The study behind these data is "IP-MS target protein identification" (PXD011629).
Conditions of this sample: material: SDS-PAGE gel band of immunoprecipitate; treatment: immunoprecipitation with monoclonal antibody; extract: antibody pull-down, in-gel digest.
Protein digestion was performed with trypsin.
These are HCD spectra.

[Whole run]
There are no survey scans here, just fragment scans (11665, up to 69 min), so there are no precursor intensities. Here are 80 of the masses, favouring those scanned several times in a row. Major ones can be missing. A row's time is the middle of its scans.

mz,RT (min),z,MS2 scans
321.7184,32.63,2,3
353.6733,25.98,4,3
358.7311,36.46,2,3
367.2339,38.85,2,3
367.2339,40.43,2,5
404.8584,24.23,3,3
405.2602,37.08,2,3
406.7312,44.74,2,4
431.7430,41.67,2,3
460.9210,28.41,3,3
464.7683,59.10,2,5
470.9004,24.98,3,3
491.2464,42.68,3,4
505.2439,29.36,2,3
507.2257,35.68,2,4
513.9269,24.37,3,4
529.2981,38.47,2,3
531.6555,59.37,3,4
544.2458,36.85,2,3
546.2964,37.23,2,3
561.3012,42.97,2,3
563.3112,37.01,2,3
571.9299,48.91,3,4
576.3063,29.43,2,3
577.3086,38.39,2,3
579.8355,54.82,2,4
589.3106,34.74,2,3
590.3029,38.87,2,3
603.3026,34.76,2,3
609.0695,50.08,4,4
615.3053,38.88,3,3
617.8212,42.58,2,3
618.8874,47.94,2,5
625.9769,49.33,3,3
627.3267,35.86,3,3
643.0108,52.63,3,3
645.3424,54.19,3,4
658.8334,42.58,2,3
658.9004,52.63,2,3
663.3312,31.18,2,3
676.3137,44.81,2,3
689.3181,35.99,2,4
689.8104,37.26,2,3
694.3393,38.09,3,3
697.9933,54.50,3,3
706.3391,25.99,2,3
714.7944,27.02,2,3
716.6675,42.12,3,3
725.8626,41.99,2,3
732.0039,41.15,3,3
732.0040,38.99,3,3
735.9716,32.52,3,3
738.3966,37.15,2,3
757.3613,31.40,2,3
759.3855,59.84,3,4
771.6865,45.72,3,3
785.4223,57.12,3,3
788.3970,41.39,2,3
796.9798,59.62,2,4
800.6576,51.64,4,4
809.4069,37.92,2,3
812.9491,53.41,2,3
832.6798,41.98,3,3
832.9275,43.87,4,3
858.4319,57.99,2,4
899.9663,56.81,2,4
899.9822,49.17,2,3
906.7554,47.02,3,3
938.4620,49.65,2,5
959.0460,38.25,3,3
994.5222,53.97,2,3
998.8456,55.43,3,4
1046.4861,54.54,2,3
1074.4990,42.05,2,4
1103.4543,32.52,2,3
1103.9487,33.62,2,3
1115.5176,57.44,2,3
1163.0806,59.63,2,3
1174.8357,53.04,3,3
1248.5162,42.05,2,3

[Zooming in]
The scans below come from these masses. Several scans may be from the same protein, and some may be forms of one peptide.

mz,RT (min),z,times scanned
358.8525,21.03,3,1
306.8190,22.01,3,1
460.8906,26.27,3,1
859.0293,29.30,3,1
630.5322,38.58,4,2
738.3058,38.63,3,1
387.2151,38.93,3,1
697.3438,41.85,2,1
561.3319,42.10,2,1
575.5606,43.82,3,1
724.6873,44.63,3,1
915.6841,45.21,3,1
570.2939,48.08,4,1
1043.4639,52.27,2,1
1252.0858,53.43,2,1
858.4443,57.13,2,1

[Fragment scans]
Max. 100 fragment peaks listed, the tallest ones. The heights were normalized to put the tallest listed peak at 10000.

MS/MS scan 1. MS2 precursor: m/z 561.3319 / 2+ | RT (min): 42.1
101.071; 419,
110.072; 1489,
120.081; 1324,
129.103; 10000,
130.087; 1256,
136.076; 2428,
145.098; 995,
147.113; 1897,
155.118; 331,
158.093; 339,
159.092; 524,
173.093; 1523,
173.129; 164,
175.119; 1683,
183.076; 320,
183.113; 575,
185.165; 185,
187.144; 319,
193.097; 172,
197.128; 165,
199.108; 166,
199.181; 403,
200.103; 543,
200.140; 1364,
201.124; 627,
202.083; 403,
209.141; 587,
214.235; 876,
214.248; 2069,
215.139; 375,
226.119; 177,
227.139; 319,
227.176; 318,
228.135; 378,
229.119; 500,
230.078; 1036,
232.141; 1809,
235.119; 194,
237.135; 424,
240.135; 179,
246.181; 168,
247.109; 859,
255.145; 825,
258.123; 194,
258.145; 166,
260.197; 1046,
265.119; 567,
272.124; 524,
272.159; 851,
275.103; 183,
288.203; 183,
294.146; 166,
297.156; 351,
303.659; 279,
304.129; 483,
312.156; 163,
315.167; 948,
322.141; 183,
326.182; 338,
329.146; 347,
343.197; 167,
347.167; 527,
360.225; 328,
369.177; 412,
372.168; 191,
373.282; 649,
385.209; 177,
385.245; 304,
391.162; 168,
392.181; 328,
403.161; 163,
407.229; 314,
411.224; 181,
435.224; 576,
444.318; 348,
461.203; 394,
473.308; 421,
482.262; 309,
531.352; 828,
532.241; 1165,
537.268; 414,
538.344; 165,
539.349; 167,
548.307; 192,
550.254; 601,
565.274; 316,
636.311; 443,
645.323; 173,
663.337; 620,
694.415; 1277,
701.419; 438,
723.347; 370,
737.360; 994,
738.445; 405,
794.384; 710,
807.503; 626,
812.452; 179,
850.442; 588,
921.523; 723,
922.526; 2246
Likeliest peptide: AKDLYSALIK
Posterior probability: 99%
Other possibilities: none
Source protein: CAAX prenyl protease 1 homolog (ZMPSTE24, O75844, Homo sapiens)
Fragment assignments: [(147.113, "y1"), (260.197, "y2"), (373.282, "y3"), (444.318, "y4"), (531.352, "y5"), (694.415, "y6"), (807.503, "y7"), (922.526, "y8"), (200.140, "b2"), (315.167, "b3"), (129.103, "y1-H2O"), (130.087, "y1-NH3"), (183.113, "b2-NH3"), (297.156, "b3-H2O"), (411.224, "b4-NH3"), (272.159, "internal SAL"), (304.129, "internal YSA-H2O"), (322.141, "internal YSA"), (385.245, "internal SALI"), (392.181, "internal DLY"), (435.224, "internal LYSA"), (136.076, "imm Y")]
Likely also present: NDVAWNFEK [z=2] - b2 230.078, b3 329.146, y4 537.268, y5 723.347, y6 794.384

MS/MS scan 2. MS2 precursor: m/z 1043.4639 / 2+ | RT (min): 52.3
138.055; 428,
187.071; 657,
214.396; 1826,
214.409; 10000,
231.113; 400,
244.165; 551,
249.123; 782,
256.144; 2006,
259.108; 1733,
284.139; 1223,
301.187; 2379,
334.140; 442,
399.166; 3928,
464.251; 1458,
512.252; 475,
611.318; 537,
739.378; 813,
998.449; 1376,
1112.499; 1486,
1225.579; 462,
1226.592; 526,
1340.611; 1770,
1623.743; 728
Likeliest peptide: EFGEPWDLNSGDGAFYGPK
Posterior probability: 99%
Other possibilities: none
Source protein: Threonine--tRNA ligase, mitochondrial (TARS2, Q9BW92, Homo sapiens)
Fragment assignments: [(244.165, "y2"), (301.187, "y3"), (464.251, "y4"), (611.318, "y5"), (739.378, "y7"), (998.449, "y10"), (1112.499, "y11"), (1225.579, "y12"), (1340.611, "y13"), (1623.743, "y15"), (334.140, "b3"), (259.108, "b2-H2O"), (249.123, "a2"), (187.071, "internal GE"), (256.144, "internal PW-CO"), (284.139, "internal PW"), (399.166, "internal PWD"), (512.252, "internal PWDL"), (1226.592, "y12 isotope")]

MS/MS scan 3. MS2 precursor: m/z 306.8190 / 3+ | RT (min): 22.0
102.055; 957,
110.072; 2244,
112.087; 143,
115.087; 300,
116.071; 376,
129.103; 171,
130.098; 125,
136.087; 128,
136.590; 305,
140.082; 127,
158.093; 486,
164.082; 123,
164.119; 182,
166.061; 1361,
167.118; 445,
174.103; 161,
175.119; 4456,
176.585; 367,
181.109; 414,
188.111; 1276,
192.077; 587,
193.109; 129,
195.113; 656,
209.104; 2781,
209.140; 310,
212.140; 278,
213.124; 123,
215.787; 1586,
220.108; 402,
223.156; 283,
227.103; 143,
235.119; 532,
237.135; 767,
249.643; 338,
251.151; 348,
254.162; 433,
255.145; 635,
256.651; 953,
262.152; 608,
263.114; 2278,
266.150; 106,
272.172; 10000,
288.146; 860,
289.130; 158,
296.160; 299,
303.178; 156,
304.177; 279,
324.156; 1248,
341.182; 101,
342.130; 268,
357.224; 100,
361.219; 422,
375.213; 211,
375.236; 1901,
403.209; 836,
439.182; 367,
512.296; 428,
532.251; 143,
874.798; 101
Likeliest peptide: AHPPEDPR
Posterior probability: 98%
Other possibilities: none
Source protein: Zinc finger protein ubi-d4 (DPF2, Q92785, Homo sapiens)
Fragment assignments: [(175.119, "y1"), (272.172, "y2"), (136.590, "y2++"), (209.104, "b2"), (403.209, "b4"), (532.251, "b5"), (158.093, "y1-NH3"), (254.162, "y2-H2O"), (255.145, "y2-NH3"), (288.146, "b3-H2O"), (181.109, "a2"), (375.213, "a4"), (167.118, "internal PP-CO"), (195.113, "internal PP"), (227.103, "internal PE"), (235.119, "internal HP"), (324.156, "internal PPE"), (342.130, "internal PED"), (439.182, "internal PPED"), (102.055, "imm E"), (110.072, "imm H"), (112.087, "imm R-NH3")]

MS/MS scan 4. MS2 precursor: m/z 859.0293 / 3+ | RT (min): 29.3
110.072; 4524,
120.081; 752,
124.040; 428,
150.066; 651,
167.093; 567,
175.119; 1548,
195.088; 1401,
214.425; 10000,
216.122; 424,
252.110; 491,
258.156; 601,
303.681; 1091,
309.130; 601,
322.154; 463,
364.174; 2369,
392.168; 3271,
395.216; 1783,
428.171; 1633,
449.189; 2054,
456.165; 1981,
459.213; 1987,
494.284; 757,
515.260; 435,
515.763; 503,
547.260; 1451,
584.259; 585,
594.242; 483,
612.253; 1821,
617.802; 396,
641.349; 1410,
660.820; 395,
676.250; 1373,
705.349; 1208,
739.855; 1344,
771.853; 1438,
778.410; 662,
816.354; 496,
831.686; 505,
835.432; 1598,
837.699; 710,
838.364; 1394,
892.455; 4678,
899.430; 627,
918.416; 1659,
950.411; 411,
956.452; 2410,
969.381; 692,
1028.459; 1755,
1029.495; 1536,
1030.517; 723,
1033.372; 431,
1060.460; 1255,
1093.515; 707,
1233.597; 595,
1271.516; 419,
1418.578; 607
Likeliest peptide: GM[Oxidation]GGHGYGGAGDASSGFHGGHFVHM[Oxidation]R
Posterior probability: 90%
Other possibilities: none
Source protein: Heterogeneous nuclear ribonucleoprotein H3 (HNRNPH3, P31942, Homo sapiens)
Fragment assignments: [(175.119, "y1"), (322.154, "y2"), (459.213, "y3"), (705.349, "y5"), (899.430, "y7"), (956.452, "y8"), (1093.515, "y9"), (547.260, "y9++"), (771.853, "y14++"), (950.411, "y19++"), (1060.460, "y21++"), (456.165, "b5"), (676.250, "b7"), (1033.372, "b12"), (258.156, "y2-CH4SO"), (395.216, "y3-CH4SO"), (494.284, "y4-CH4SO"), (641.349, "y5-CH4SO"), (778.410, "y6-CH4SO"), (835.432, "y7-CH4SO"), (892.455, "y8-CH4SO"), (515.260, "y9-CH4SO++"), (1233.597, "y11-CH4SO"), (739.855, "y14-CH4SO++"), (918.416, "y19-CH4SO++"), (1028.459, "y21-CH4SO++"), (392.168, "b5-CH4SO"), (449.189, "b6-CH4SO"), (612.253, "b7-CH4SO"), (969.381, "b12-CH4SO"), (1418.578, "b17-CH4SO"), (428.171, "a5"), (837.699, "precursor-CH4SO+++"), (252.110, "internal GGH"), (309.130, "internal GGHG"), (110.072, "imm H"), (120.081, "imm F"), (515.763, "y9-CH4SO++ isotope")]

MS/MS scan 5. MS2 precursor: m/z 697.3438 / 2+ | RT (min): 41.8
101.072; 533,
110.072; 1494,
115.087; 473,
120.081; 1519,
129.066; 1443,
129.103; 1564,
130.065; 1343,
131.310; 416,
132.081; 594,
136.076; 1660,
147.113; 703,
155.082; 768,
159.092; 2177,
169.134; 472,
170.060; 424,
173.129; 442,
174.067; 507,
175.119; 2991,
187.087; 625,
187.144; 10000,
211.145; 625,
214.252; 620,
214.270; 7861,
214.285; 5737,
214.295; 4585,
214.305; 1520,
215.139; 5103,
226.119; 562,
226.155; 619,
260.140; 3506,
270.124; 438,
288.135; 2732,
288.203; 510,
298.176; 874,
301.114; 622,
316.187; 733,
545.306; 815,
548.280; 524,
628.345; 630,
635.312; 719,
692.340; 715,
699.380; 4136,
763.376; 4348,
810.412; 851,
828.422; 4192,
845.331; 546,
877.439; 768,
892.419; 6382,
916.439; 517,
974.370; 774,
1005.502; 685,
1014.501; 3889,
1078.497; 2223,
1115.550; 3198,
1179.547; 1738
Likeliest peptide: TLTWEAM[Oxidation]EQIR
Posterior probability: 99%
Other possibilities: none
Source protein: Neugrin (NGRN, Q9NPE2, Homo sapiens)
Fragment assignments: [(175.119, "y1"), (288.203, "y2"), (545.306, "y4"), (692.340, "y5"), (763.376, "y6"), (892.419, "y7"), (1078.497, "y8"), (1179.547, "y9"), (215.139, "b2"), (316.187, "b3"), (628.345, "y5-CH4SO"), (699.380, "y6-CH4SO"), (828.422, "y7-CH4SO"), (1014.501, "y8-CH4SO"), (1115.550, "y9-CH4SO"), (298.176, "b3-H2O"), (187.144, "a2"), (101.072, "imm Q"), (159.092, "imm W")]

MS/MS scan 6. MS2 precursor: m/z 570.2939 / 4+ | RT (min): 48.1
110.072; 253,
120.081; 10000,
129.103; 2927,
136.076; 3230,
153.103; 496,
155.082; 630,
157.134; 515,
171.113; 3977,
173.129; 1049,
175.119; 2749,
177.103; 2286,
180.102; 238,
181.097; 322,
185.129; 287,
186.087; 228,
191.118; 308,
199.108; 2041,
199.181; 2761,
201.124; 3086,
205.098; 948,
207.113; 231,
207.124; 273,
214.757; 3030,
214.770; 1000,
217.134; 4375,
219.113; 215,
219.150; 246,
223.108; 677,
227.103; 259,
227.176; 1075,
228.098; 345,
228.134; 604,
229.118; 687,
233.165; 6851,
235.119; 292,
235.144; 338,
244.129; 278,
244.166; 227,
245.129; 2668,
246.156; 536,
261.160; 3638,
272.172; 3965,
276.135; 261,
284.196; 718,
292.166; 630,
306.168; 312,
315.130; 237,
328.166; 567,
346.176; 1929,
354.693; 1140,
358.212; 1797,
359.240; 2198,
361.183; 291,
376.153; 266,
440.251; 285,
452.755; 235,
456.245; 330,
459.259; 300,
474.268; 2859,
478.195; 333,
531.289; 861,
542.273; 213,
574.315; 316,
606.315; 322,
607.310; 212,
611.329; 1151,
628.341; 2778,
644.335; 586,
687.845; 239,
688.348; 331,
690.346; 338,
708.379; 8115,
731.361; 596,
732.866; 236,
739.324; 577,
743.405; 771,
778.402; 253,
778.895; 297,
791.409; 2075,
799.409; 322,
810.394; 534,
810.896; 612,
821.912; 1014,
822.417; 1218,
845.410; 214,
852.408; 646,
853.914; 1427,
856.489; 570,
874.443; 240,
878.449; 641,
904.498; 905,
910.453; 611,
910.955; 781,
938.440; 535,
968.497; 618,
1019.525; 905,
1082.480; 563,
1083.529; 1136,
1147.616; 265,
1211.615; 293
Likeliest peptide: TPFLLSGTSYKDLM[Oxidation]PHDLAR
Posterior probability: 99%
Other possibilities: none
Source protein: Trifunctional enzyme subunit beta, mitochondrial (HADHB, P55084, Homo sapiens)
Fragment assignments: [(175.119, "y1"), (246.156, "y2"), (359.240, "y3"), (474.268, "y4"), (611.329, "y5"), (306.168, "y5++"), (708.379, "y6"), (354.693, "y6++"), (968.497, "y8"), (1083.529, "y9"), (1211.615, "y10"), (606.315, "y10++"), (687.845, "y11++"), (731.361, "y12++"), (810.394, "y14++"), (853.914, "y15++"), (910.453, "y16++"), (607.310, "y16+++"), (199.108, "b2"), (346.176, "b3"), (459.259, "b4"), (904.498, "y8-CH4SO"), (1019.525, "y9-CH4SO"), (1147.616, "y10-CH4SO"), (574.315, "y10-CH4SO++"), (778.402, "y14-CH4SO++"), (821.912, "y15-CH4SO++"), (878.449, "y16-CH4SO++"), (181.097, "b2-H2O"), (328.166, "b3-H2O"), (171.113, "a2"), (157.134, "internal LA-CO"), (173.129, "internal LS-CO"), (185.129, "internal LA"), (199.181, "internal LL-CO"), (201.124, "internal LS"), (207.124, "internal PH-CO"), (217.134, "internal PF-CO"), (227.176, "internal LL"), (229.118, "internal DL"), (233.165, "internal FL-CO"), (235.119, "internal PH"), (244.129, "internal KD"), (245.129, "internal PF"), (261.160, "internal FL"), (292.166, "internal YK"), (358.212, "internal PFL"), (376.153, "internal DLM[Oxidation]"), (110.072, "imm H"), (120.081, "imm F"), (136.076, "imm Y"), (688.348, "y11++ isotope"), (810.896, "y14++ isotope"), (822.417, "y15-CH4SO++ isotope"), (910.955, "y16++ isotope")]

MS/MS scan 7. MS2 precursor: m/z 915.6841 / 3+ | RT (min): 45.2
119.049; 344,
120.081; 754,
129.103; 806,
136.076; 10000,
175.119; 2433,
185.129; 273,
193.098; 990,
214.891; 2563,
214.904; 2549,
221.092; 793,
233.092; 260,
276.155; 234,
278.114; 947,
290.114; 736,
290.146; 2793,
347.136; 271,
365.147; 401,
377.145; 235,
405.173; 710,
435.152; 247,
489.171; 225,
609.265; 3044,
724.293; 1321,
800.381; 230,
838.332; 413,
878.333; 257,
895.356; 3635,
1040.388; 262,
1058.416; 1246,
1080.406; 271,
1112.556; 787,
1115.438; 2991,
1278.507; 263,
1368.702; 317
Likeliest peptide: GSYGGFDDYGGYNNYGYGNDGFDDR
Posterior probability: 90%
Other possibilities: none
Source protein: a variant or close relative of Heterogeneous nuclear ribonucleoprotein H3 (HNRNPH3, P31942, Homo sapiens)
Fragment assignments: [(175.119, "y1"), (290.146, "y2"), (405.173, "y3"), (609.265, "y5"), (724.293, "y6"), (838.332, "y7"), (895.356, "y8"), (1058.416, "y9"), (1115.438, "y10"), (1278.507, "y11"), (365.147, "b4"), (878.333, "y8-NH3"), (1080.406, "y19-NH3++"), (290.114, "b3-H2O"), (347.136, "b4-H2O"), (193.098, "internal YG-CO"), (221.092, "internal YG"), (278.114, "internal YN"), (377.145, "internal GGFD"), (435.152, "internal GFDD"), (120.081, "imm F"), (136.076, "imm Y")]

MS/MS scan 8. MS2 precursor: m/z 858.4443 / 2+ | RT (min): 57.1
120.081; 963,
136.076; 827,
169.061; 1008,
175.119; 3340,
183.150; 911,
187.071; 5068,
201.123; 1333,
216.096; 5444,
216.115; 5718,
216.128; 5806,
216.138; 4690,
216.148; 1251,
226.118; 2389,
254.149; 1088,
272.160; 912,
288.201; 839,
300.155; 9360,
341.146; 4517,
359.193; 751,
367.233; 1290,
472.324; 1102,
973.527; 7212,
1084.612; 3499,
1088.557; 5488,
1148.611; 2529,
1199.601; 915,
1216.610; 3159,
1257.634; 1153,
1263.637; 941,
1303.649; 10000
Likeliest peptide: EGLISQDGS[Formyl]SLEALLR
Posterior probability: 45%
Other possibilities: EGLISQDGSS[Formyl]LEALLR [40%]
Source protein: Zinc finger protein ubi-d4 (DPF2, Q92785, Homo sapiens)
Fragment assignments (best match): [(175.119, "y1"), (288.201, "y2"), (472.324, "y4"), (973.527, "y9"), (1088.557, "y10"), (1216.610, "y11"), (1303.649, "y12"), (187.071, "b2"), (300.155, "b3"), (169.061, "b2-H2O"), (272.160, "a3"), (201.123, "internal IS"), (216.096, "internal SQ")]

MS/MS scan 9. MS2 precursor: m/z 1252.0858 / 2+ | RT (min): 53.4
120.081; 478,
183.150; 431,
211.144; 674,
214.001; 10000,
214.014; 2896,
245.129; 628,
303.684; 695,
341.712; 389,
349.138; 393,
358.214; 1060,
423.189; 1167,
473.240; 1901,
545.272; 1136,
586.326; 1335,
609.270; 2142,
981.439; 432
Likeliest peptide: LPFLDSQTGVAQSNC[Carbamidomethyl]YIWM[Oxidation]EK
Posterior probability: 90%
Other possibilities: none
Source protein: Zinc finger protein ubi-d4 (DPF2, Q92785, Homo sapiens)
Fragment assignments: [(423.189, "y3"), (609.270, "y4"), (211.144, "b2"), (358.214, "b3"), (586.326, "b5"), (545.272, "y4-CH4SO"), (183.150, "a2"), (473.240, "internal PFLD"), (120.081, "imm F")]

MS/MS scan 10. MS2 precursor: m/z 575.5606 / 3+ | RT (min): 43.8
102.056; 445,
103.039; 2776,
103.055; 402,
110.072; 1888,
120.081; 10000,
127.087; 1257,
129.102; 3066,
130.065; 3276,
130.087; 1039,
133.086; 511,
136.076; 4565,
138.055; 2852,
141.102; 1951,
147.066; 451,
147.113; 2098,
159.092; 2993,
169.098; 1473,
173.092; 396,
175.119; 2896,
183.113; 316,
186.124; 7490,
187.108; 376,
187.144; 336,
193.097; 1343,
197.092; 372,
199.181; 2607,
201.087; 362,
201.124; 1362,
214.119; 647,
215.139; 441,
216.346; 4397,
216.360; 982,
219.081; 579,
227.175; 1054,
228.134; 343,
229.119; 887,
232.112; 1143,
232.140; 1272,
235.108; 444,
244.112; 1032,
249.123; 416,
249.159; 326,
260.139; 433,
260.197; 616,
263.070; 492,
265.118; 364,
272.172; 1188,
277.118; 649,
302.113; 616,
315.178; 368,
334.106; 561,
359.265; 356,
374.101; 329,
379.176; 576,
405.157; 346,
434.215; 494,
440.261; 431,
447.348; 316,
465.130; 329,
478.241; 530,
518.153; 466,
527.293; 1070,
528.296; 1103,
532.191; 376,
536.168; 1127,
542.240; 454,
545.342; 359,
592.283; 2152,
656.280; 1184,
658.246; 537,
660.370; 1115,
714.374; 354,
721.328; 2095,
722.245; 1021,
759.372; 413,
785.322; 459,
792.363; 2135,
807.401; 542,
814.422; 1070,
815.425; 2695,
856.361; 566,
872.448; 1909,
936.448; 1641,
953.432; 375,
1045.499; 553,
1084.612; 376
Likeliest peptide: AM[Oxidation]DSDWFAENYM[Oxidation]GR
Posterior probability: 99%
Other possibilities: none
Source protein: Trifunctional enzyme subunit beta, mitochondrial (HADHB, P55084, Homo sapiens)
Fragment assignments: [(175.119, "y1"), (232.140, "y2"), (379.176, "y3"), (542.240, "y4"), (656.280, "y5"), (785.322, "y6"), (856.361, "y7"), (219.081, "b2"), (334.106, "b3"), (536.168, "b5"), (722.245, "b6"), (315.178, "y3-CH4SO"), (478.241, "y4-CH4SO"), (592.283, "y5-CH4SO"), (721.328, "y6-CH4SO"), (792.363, "y7-CH4SO"), (518.153, "b5-H2O"), (658.246, "b6-CH4SO"), (465.130, "internal M[Oxidation]DSD"), (102.056, "imm E"), (120.081, "imm F"), (136.076, "imm Y"), (159.092, "imm W")]

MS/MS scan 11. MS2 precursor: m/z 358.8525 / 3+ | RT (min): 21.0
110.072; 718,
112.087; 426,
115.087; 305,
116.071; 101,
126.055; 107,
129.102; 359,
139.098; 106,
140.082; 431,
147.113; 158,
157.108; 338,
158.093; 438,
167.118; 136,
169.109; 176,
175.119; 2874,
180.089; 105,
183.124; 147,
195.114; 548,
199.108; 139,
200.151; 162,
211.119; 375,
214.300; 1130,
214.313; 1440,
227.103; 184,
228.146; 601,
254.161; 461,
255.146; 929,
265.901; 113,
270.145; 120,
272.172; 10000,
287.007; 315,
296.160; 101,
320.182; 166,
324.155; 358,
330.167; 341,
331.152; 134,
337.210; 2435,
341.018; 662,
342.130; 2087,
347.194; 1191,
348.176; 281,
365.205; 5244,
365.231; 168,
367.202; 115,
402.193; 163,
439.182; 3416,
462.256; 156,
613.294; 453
Against scan 3, this peptide measures about 156.10 Da heavier. Shared peaks include scan 3's y1 and y2. Moved by the same mass: scan 3's b2 to 365.205 (b3 here).
Likeliest peptide: RAHPPEDPR
Posterior probability: 99%
Other possibilities: none
Source protein: Zinc finger protein ubi-d4 (DPF2, Q92785, Homo sapiens)
Fragment assignments: [(175.119, "y1"), (272.172, "y2"), (613.294, "y5"), (228.146, "b2"), (365.205, "b3"), (462.256, "b4"), (402.193, "b7++"), (157.108, "y1-H2O"), (158.093, "y1-NH3"), (254.161, "y2-H2O"), (255.146, "y2-NH3"), (211.119, "b2-NH3"), (347.194, "b3-H2O"), (348.176, "b3-NH3"), (200.151, "a2"), (337.210, "a3"), (167.118, "internal PP-CO"), (195.114, "internal PP"), (199.108, "internal PE-CO"), (227.103, "internal PE"), (324.155, "internal PPE"), (342.130, "internal PED"), (439.182, "internal PPED"), (110.072, "imm H"), (112.087, "imm R-NH3")]

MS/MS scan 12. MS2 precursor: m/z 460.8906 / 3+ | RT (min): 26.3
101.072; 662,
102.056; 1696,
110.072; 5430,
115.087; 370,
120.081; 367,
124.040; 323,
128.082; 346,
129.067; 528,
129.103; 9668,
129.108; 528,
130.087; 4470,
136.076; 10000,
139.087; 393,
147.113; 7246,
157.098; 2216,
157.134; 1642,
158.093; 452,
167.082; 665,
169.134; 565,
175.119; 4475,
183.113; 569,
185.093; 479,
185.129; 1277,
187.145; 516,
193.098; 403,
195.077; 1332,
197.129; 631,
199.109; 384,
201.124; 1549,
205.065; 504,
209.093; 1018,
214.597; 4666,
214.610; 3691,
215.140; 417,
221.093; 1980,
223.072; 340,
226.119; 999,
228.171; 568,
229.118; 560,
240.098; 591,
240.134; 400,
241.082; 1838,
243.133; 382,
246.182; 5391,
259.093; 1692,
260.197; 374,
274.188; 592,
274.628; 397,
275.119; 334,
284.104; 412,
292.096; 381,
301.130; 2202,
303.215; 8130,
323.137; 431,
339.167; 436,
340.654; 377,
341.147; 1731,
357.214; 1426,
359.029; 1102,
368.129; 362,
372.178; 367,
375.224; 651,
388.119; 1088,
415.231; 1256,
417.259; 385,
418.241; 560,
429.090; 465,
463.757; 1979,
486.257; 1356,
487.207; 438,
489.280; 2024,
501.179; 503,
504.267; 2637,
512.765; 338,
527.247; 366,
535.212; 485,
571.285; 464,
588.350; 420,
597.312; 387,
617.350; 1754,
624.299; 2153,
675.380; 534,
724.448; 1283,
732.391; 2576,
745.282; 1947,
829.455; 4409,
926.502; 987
Likeliest peptide: YGM[Oxidation]SPPGSVADKR
Posterior probability: 99%
Other possibilities: none
Source protein: Large ribosomal subunit protein uL24m (MRPL24, Q96A35, Homo sapiens)
Fragment assignments: [(175.119, "y1"), (303.215, "y2"), (418.241, "y3"), (489.280, "y4"), (588.350, "y5"), (675.380, "y6"), (829.455, "y8"), (415.231, "y8++"), (926.502, "y9"), (463.757, "y9++"), (221.093, "b2"), (368.129, "b3"), (158.093, "y1-NH3"), (193.098, "a2"), (292.096, "internal GM[Oxidation]S"), (339.167, "internal SPPG"), (527.247, "internal PGSVAD"), (136.076, "imm Y")]

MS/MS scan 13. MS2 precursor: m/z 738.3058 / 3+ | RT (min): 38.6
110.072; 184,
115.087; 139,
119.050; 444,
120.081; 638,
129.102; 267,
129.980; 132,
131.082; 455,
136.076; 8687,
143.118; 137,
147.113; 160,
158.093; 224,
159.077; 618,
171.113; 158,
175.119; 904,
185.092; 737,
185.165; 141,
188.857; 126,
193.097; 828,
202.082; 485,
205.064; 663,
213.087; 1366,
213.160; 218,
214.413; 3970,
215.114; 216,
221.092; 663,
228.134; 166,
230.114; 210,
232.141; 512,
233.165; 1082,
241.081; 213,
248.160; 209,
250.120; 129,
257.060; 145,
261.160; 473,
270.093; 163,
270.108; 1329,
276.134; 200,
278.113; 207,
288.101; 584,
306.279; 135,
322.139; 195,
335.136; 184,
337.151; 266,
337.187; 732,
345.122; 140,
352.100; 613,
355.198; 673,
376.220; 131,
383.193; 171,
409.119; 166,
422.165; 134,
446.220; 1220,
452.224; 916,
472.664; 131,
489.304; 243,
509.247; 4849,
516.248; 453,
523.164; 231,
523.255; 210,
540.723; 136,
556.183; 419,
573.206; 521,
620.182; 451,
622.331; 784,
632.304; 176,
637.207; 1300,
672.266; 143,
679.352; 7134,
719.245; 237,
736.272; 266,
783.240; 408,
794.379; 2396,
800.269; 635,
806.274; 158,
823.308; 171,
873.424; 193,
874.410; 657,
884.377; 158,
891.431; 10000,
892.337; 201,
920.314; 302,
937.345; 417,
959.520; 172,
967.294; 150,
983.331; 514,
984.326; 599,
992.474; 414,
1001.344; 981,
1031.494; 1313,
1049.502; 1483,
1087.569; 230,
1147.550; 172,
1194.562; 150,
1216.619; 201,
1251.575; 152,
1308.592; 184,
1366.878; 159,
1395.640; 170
Likeliest peptide: M[Oxidation]GM[Oxidation]GNNYSGGYGTPDGLGGYGR
Posterior probability: 99%
Other possibilities: none
Source protein: Heterogeneous nuclear ribonucleoprotein H3 (HNRNPH3, P31942, Homo sapiens)
Fragment assignments: [(175.119, "y1"), (232.141, "y2"), (452.224, "y4"), (509.247, "y5"), (622.331, "y6"), (679.352, "y7"), (794.379, "y8"), (891.431, "y9"), (446.220, "y9++"), (992.474, "y10"), (1049.502, "y11"), (205.064, "b2"), (352.100, "b3"), (409.119, "b4"), (523.164, "b5"), (637.207, "b6"), (800.269, "b7"), (1001.344, "b10"), (158.093, "y1-NH3"), (215.114, "y2-NH3"), (873.424, "y9-H2O"), (874.410, "y9-NH3"), (1031.494, "y11-H2O"), (516.248, "y11-H2O++"), (1194.562, "y12-H2O"), (1251.575, "y13-H2O"), (1308.592, "y14-H2O"), (1395.640, "y15-H2O"), (288.101, "b3-CH4SO"), (345.122, "b4-CH4SO"), (573.206, "b6-CH4SO"), (620.182, "b6-NH3"), (736.272, "b7-CH4SO"), (783.240, "b7-NH3"), (823.308, "b8-CH4SO"), (937.345, "b10-CH4SO"), (983.331, "b10-H2O"), (984.326, "b10-NH3"), (131.082, "internal GT-CO"), (143.118, "internal GL-CO"), (159.077, "internal GT"), (171.113, "internal GL"), (185.092, "internal PD-CO"), (193.097, "internal GY-CO"), (202.082, "internal SGG"), (213.087, "internal PD"), (221.092, "internal GY"), (228.134, "internal GLG"), (250.120, "internal NY-CO"), (270.108, "internal PDG"), (278.113, "internal NY"), (322.139, "internal YGT"), (335.136, "internal GGYG"), (383.193, "internal PDGL"), (422.165, "internal NYSG"), (136.076, "imm Y")]

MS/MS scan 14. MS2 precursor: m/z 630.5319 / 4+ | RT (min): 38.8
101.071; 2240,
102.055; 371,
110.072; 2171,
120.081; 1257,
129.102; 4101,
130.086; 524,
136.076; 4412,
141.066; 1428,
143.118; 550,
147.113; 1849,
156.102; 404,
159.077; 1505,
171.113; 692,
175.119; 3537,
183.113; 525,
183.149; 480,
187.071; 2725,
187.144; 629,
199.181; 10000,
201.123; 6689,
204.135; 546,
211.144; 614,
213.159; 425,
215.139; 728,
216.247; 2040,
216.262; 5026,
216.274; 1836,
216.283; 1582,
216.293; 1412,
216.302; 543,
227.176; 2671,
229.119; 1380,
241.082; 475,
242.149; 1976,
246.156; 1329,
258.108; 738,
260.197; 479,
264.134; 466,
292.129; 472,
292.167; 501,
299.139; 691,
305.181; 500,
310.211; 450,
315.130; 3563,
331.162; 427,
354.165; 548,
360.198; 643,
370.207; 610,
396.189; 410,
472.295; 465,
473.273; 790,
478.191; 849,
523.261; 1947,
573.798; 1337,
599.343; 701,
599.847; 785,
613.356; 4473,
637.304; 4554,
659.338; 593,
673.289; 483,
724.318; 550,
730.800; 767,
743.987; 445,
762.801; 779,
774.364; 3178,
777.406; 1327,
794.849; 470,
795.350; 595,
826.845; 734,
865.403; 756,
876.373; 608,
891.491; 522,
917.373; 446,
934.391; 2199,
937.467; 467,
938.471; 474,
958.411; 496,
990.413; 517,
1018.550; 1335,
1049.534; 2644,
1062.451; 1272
Likeliest peptide: LLGEQYYKDAM[Oxidation]EQC[Carbamidomethyl]HNYNAR
Posterior probability: 99%
Other possibilities: none
Source protein: Zinc finger protein ubi-d4 (DPF2, Q92785, Homo sapiens)
Fragment assignments: [(175.119, "y1"), (246.156, "y2"), (360.198, "y3"), (523.261, "y4"), (637.304, "y5"), (774.364, "y6"), (934.391, "y7"), (1062.451, "y8"), (762.801, "y12++"), (826.845, "y13++"), (227.176, "b2"), (917.373, "y7-NH3"), (730.800, "y12-CH4SO++"), (794.849, "y13-CH4SO++"), (990.413, "b16-NH3++"), (199.181, "a2"), (315.130, "internal GEQ"), (478.191, "internal GEQY"), (101.071, "imm Q"), (102.055, "imm E"), (110.072, "imm H"), (136.076, "imm Y"), (795.350, "y13-CH4SO++ isotope")]

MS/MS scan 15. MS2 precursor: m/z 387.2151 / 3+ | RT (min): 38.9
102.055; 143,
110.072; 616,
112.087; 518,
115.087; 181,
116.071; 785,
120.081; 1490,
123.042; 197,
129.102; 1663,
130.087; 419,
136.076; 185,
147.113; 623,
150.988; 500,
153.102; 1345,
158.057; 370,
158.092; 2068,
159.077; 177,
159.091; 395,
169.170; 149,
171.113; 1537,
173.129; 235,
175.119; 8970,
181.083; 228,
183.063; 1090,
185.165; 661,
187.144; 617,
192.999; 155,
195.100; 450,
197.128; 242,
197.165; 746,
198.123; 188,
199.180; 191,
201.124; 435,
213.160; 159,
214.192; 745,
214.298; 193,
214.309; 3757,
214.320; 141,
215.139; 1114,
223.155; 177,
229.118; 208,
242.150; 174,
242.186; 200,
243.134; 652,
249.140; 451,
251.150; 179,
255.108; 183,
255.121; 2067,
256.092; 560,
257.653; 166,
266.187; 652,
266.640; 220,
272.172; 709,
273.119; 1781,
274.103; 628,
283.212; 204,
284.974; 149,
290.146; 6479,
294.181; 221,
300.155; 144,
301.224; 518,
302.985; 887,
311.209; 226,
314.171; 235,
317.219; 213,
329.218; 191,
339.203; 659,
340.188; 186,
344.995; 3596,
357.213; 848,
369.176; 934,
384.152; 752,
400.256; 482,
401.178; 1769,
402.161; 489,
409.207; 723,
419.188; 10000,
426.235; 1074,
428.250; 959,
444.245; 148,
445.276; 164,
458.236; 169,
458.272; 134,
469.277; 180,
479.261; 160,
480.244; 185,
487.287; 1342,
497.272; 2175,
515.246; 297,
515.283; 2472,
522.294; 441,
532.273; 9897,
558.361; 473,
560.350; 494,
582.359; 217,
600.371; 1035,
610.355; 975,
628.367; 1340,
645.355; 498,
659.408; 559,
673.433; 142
Likeliest peptide: KLDASILEDR
Posterior probability: 99%
Other possibilities: none
Source protein: Zinc finger protein ubi-d4 (DPF2, Q92785, Homo sapiens)
Fragment assignments: [(175.119, "y1"), (290.146, "y2"), (419.188, "y3"), (532.273, "y4"), (266.640, "y4++"), (645.355, "y5"), (242.186, "b2"), (357.213, "b3"), (428.250, "b4"), (515.283, "b5"), (628.367, "b6"), (158.092, "y1-NH3"), (273.119, "y2-NH3"), (401.178, "y3-H2O"), (402.161, "y3-NH3"), (515.246, "y4-NH3"), (339.203, "b3-H2O"), (340.188, "b3-NH3"), (497.272, "b5-H2O"), (249.140, "b5-H2O++"), (610.355, "b6-H2O"), (214.192, "a2"), (329.218, "a3"), (400.256, "a4"), (487.287, "a5"), (600.371, "a6"), (159.077, "internal AS"), (173.129, "internal SI-CO"), (201.124, "internal SI"), (215.139, "internal LE-CO"), (229.118, "internal LD"), (243.134, "internal LE"), (256.092, "internal DAS-H2O"), (274.103, "internal DAS"), (300.155, "internal LDA"), (102.055, "imm E"), (112.087, "imm R-NH3")]

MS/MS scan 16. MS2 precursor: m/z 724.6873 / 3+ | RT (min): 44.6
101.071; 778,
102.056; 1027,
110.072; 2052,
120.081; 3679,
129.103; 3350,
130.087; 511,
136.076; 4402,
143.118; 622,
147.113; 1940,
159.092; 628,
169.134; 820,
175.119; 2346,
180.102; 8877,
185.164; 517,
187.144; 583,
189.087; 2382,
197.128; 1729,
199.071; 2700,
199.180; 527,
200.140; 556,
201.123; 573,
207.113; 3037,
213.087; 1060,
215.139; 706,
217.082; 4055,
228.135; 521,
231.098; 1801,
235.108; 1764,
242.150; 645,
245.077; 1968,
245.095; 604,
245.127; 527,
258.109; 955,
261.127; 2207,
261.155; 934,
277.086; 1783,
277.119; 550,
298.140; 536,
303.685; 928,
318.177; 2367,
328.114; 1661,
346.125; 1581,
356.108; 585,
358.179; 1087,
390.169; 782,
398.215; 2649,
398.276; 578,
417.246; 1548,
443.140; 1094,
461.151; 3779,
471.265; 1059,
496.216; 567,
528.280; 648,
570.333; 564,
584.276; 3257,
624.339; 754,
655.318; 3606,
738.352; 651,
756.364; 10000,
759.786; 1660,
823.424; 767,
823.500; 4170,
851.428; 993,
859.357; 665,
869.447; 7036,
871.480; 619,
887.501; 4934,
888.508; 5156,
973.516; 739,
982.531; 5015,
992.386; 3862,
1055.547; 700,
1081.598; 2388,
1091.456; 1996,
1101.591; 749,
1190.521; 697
Likeliest peptide: LM[Oxidation]ETQEEDVVLLTAGEHNK
Posterior probability: 99%
Other possibilities: none
Source protein: Aspartate--tRNA ligase, mitochondrial (DARS2, Q6PI48, Homo sapiens)
Fragment assignments: [(147.113, "y1"), (261.155, "y2"), (398.215, "y3"), (584.276, "y5"), (655.318, "y6"), (756.364, "y7"), (869.447, "y8"), (982.531, "y9"), (1081.598, "y10"), (261.127, "b2"), (390.169, "b3"), (992.386, "b8"), (1091.456, "b9"), (1190.521, "b10"), (129.103, "y1-H2O"), (130.087, "y1-NH3"), (738.352, "y7-H2O"), (197.128, "b2-CH4SO"), (859.357, "b7-H2O"), (258.109, "internal AGE"), (101.071, "imm Q"), (102.056, "imm E"), (110.072, "imm H")]

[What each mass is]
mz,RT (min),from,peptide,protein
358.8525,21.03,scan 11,RAHPPEDPR,DPF2
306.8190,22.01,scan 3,AHPPEDPR,DPF2
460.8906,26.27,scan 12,YGM[Oxidation]SPPGSVADKR,MRPL24
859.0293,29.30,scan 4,GM[Oxidation]GGHGYGGAGDASSGFHGGHFVHM[Oxidation]R,HNRNPH3
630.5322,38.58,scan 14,LLGEQYYKDAM[Oxidation]EQC[Carbamidomethyl]HNYNAR,DPF2
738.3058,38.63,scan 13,M[Oxidation]GM[Oxidation]GNNYSGGYGTPDGLGGYGR,HNRNPH3
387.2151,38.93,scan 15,KLDASILEDR,DPF2
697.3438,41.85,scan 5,TLTWEAM[Oxidation]EQIR,NGRN
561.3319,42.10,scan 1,AKDLYSALIK,ZMPSTE24
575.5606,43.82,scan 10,AM[Oxidation]DSDWFAENYM[Oxidation]GR,HADHB
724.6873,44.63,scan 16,LM[Oxidation]ETQEEDVVLLTAGEHNK,DARS2
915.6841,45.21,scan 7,GSYGGFDDYGGYNNYGYGNDGFDDR,a variant or close relative of HNRNPH3
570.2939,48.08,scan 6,TPFLLSGTSYKDLM[Oxidation]PHDLAR,HADHB
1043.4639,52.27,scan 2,EFGEPWDLNSGDGAFYGPK,TARS2
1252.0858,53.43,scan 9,LPFLDSQTGVAQSNC[Carbamidomethyl]YIWM[Oxidation]EK,DPF2
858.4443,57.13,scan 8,EGLISQDGS[Formyl]SLEALLR (site uncertain),DPF2

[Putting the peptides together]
- Scans 3, 8, 9, 11, 14 and 15: 6 peptides of Zinc finger protein ubi-d4 (DPF2, Q92785, Homo sapiens). These scans cover residues 11-30, 39-59, 84-92, 109-124 and 196-205 of its 391 residues.
- Scans 4, 7 and 13: 3 peptides of Heterogeneous nuclear ribonucleoprotein H3 (HNRNPH3, P31942, Homo sapiens) or of its close relatives.
- Scans 6 and 10: 2 peptides of Trifunctional enzyme subunit beta, mitochondrial (HADHB, P55084, Homo sapiens). These scans cover residues 62-81 and 392-405 of its 474 residues.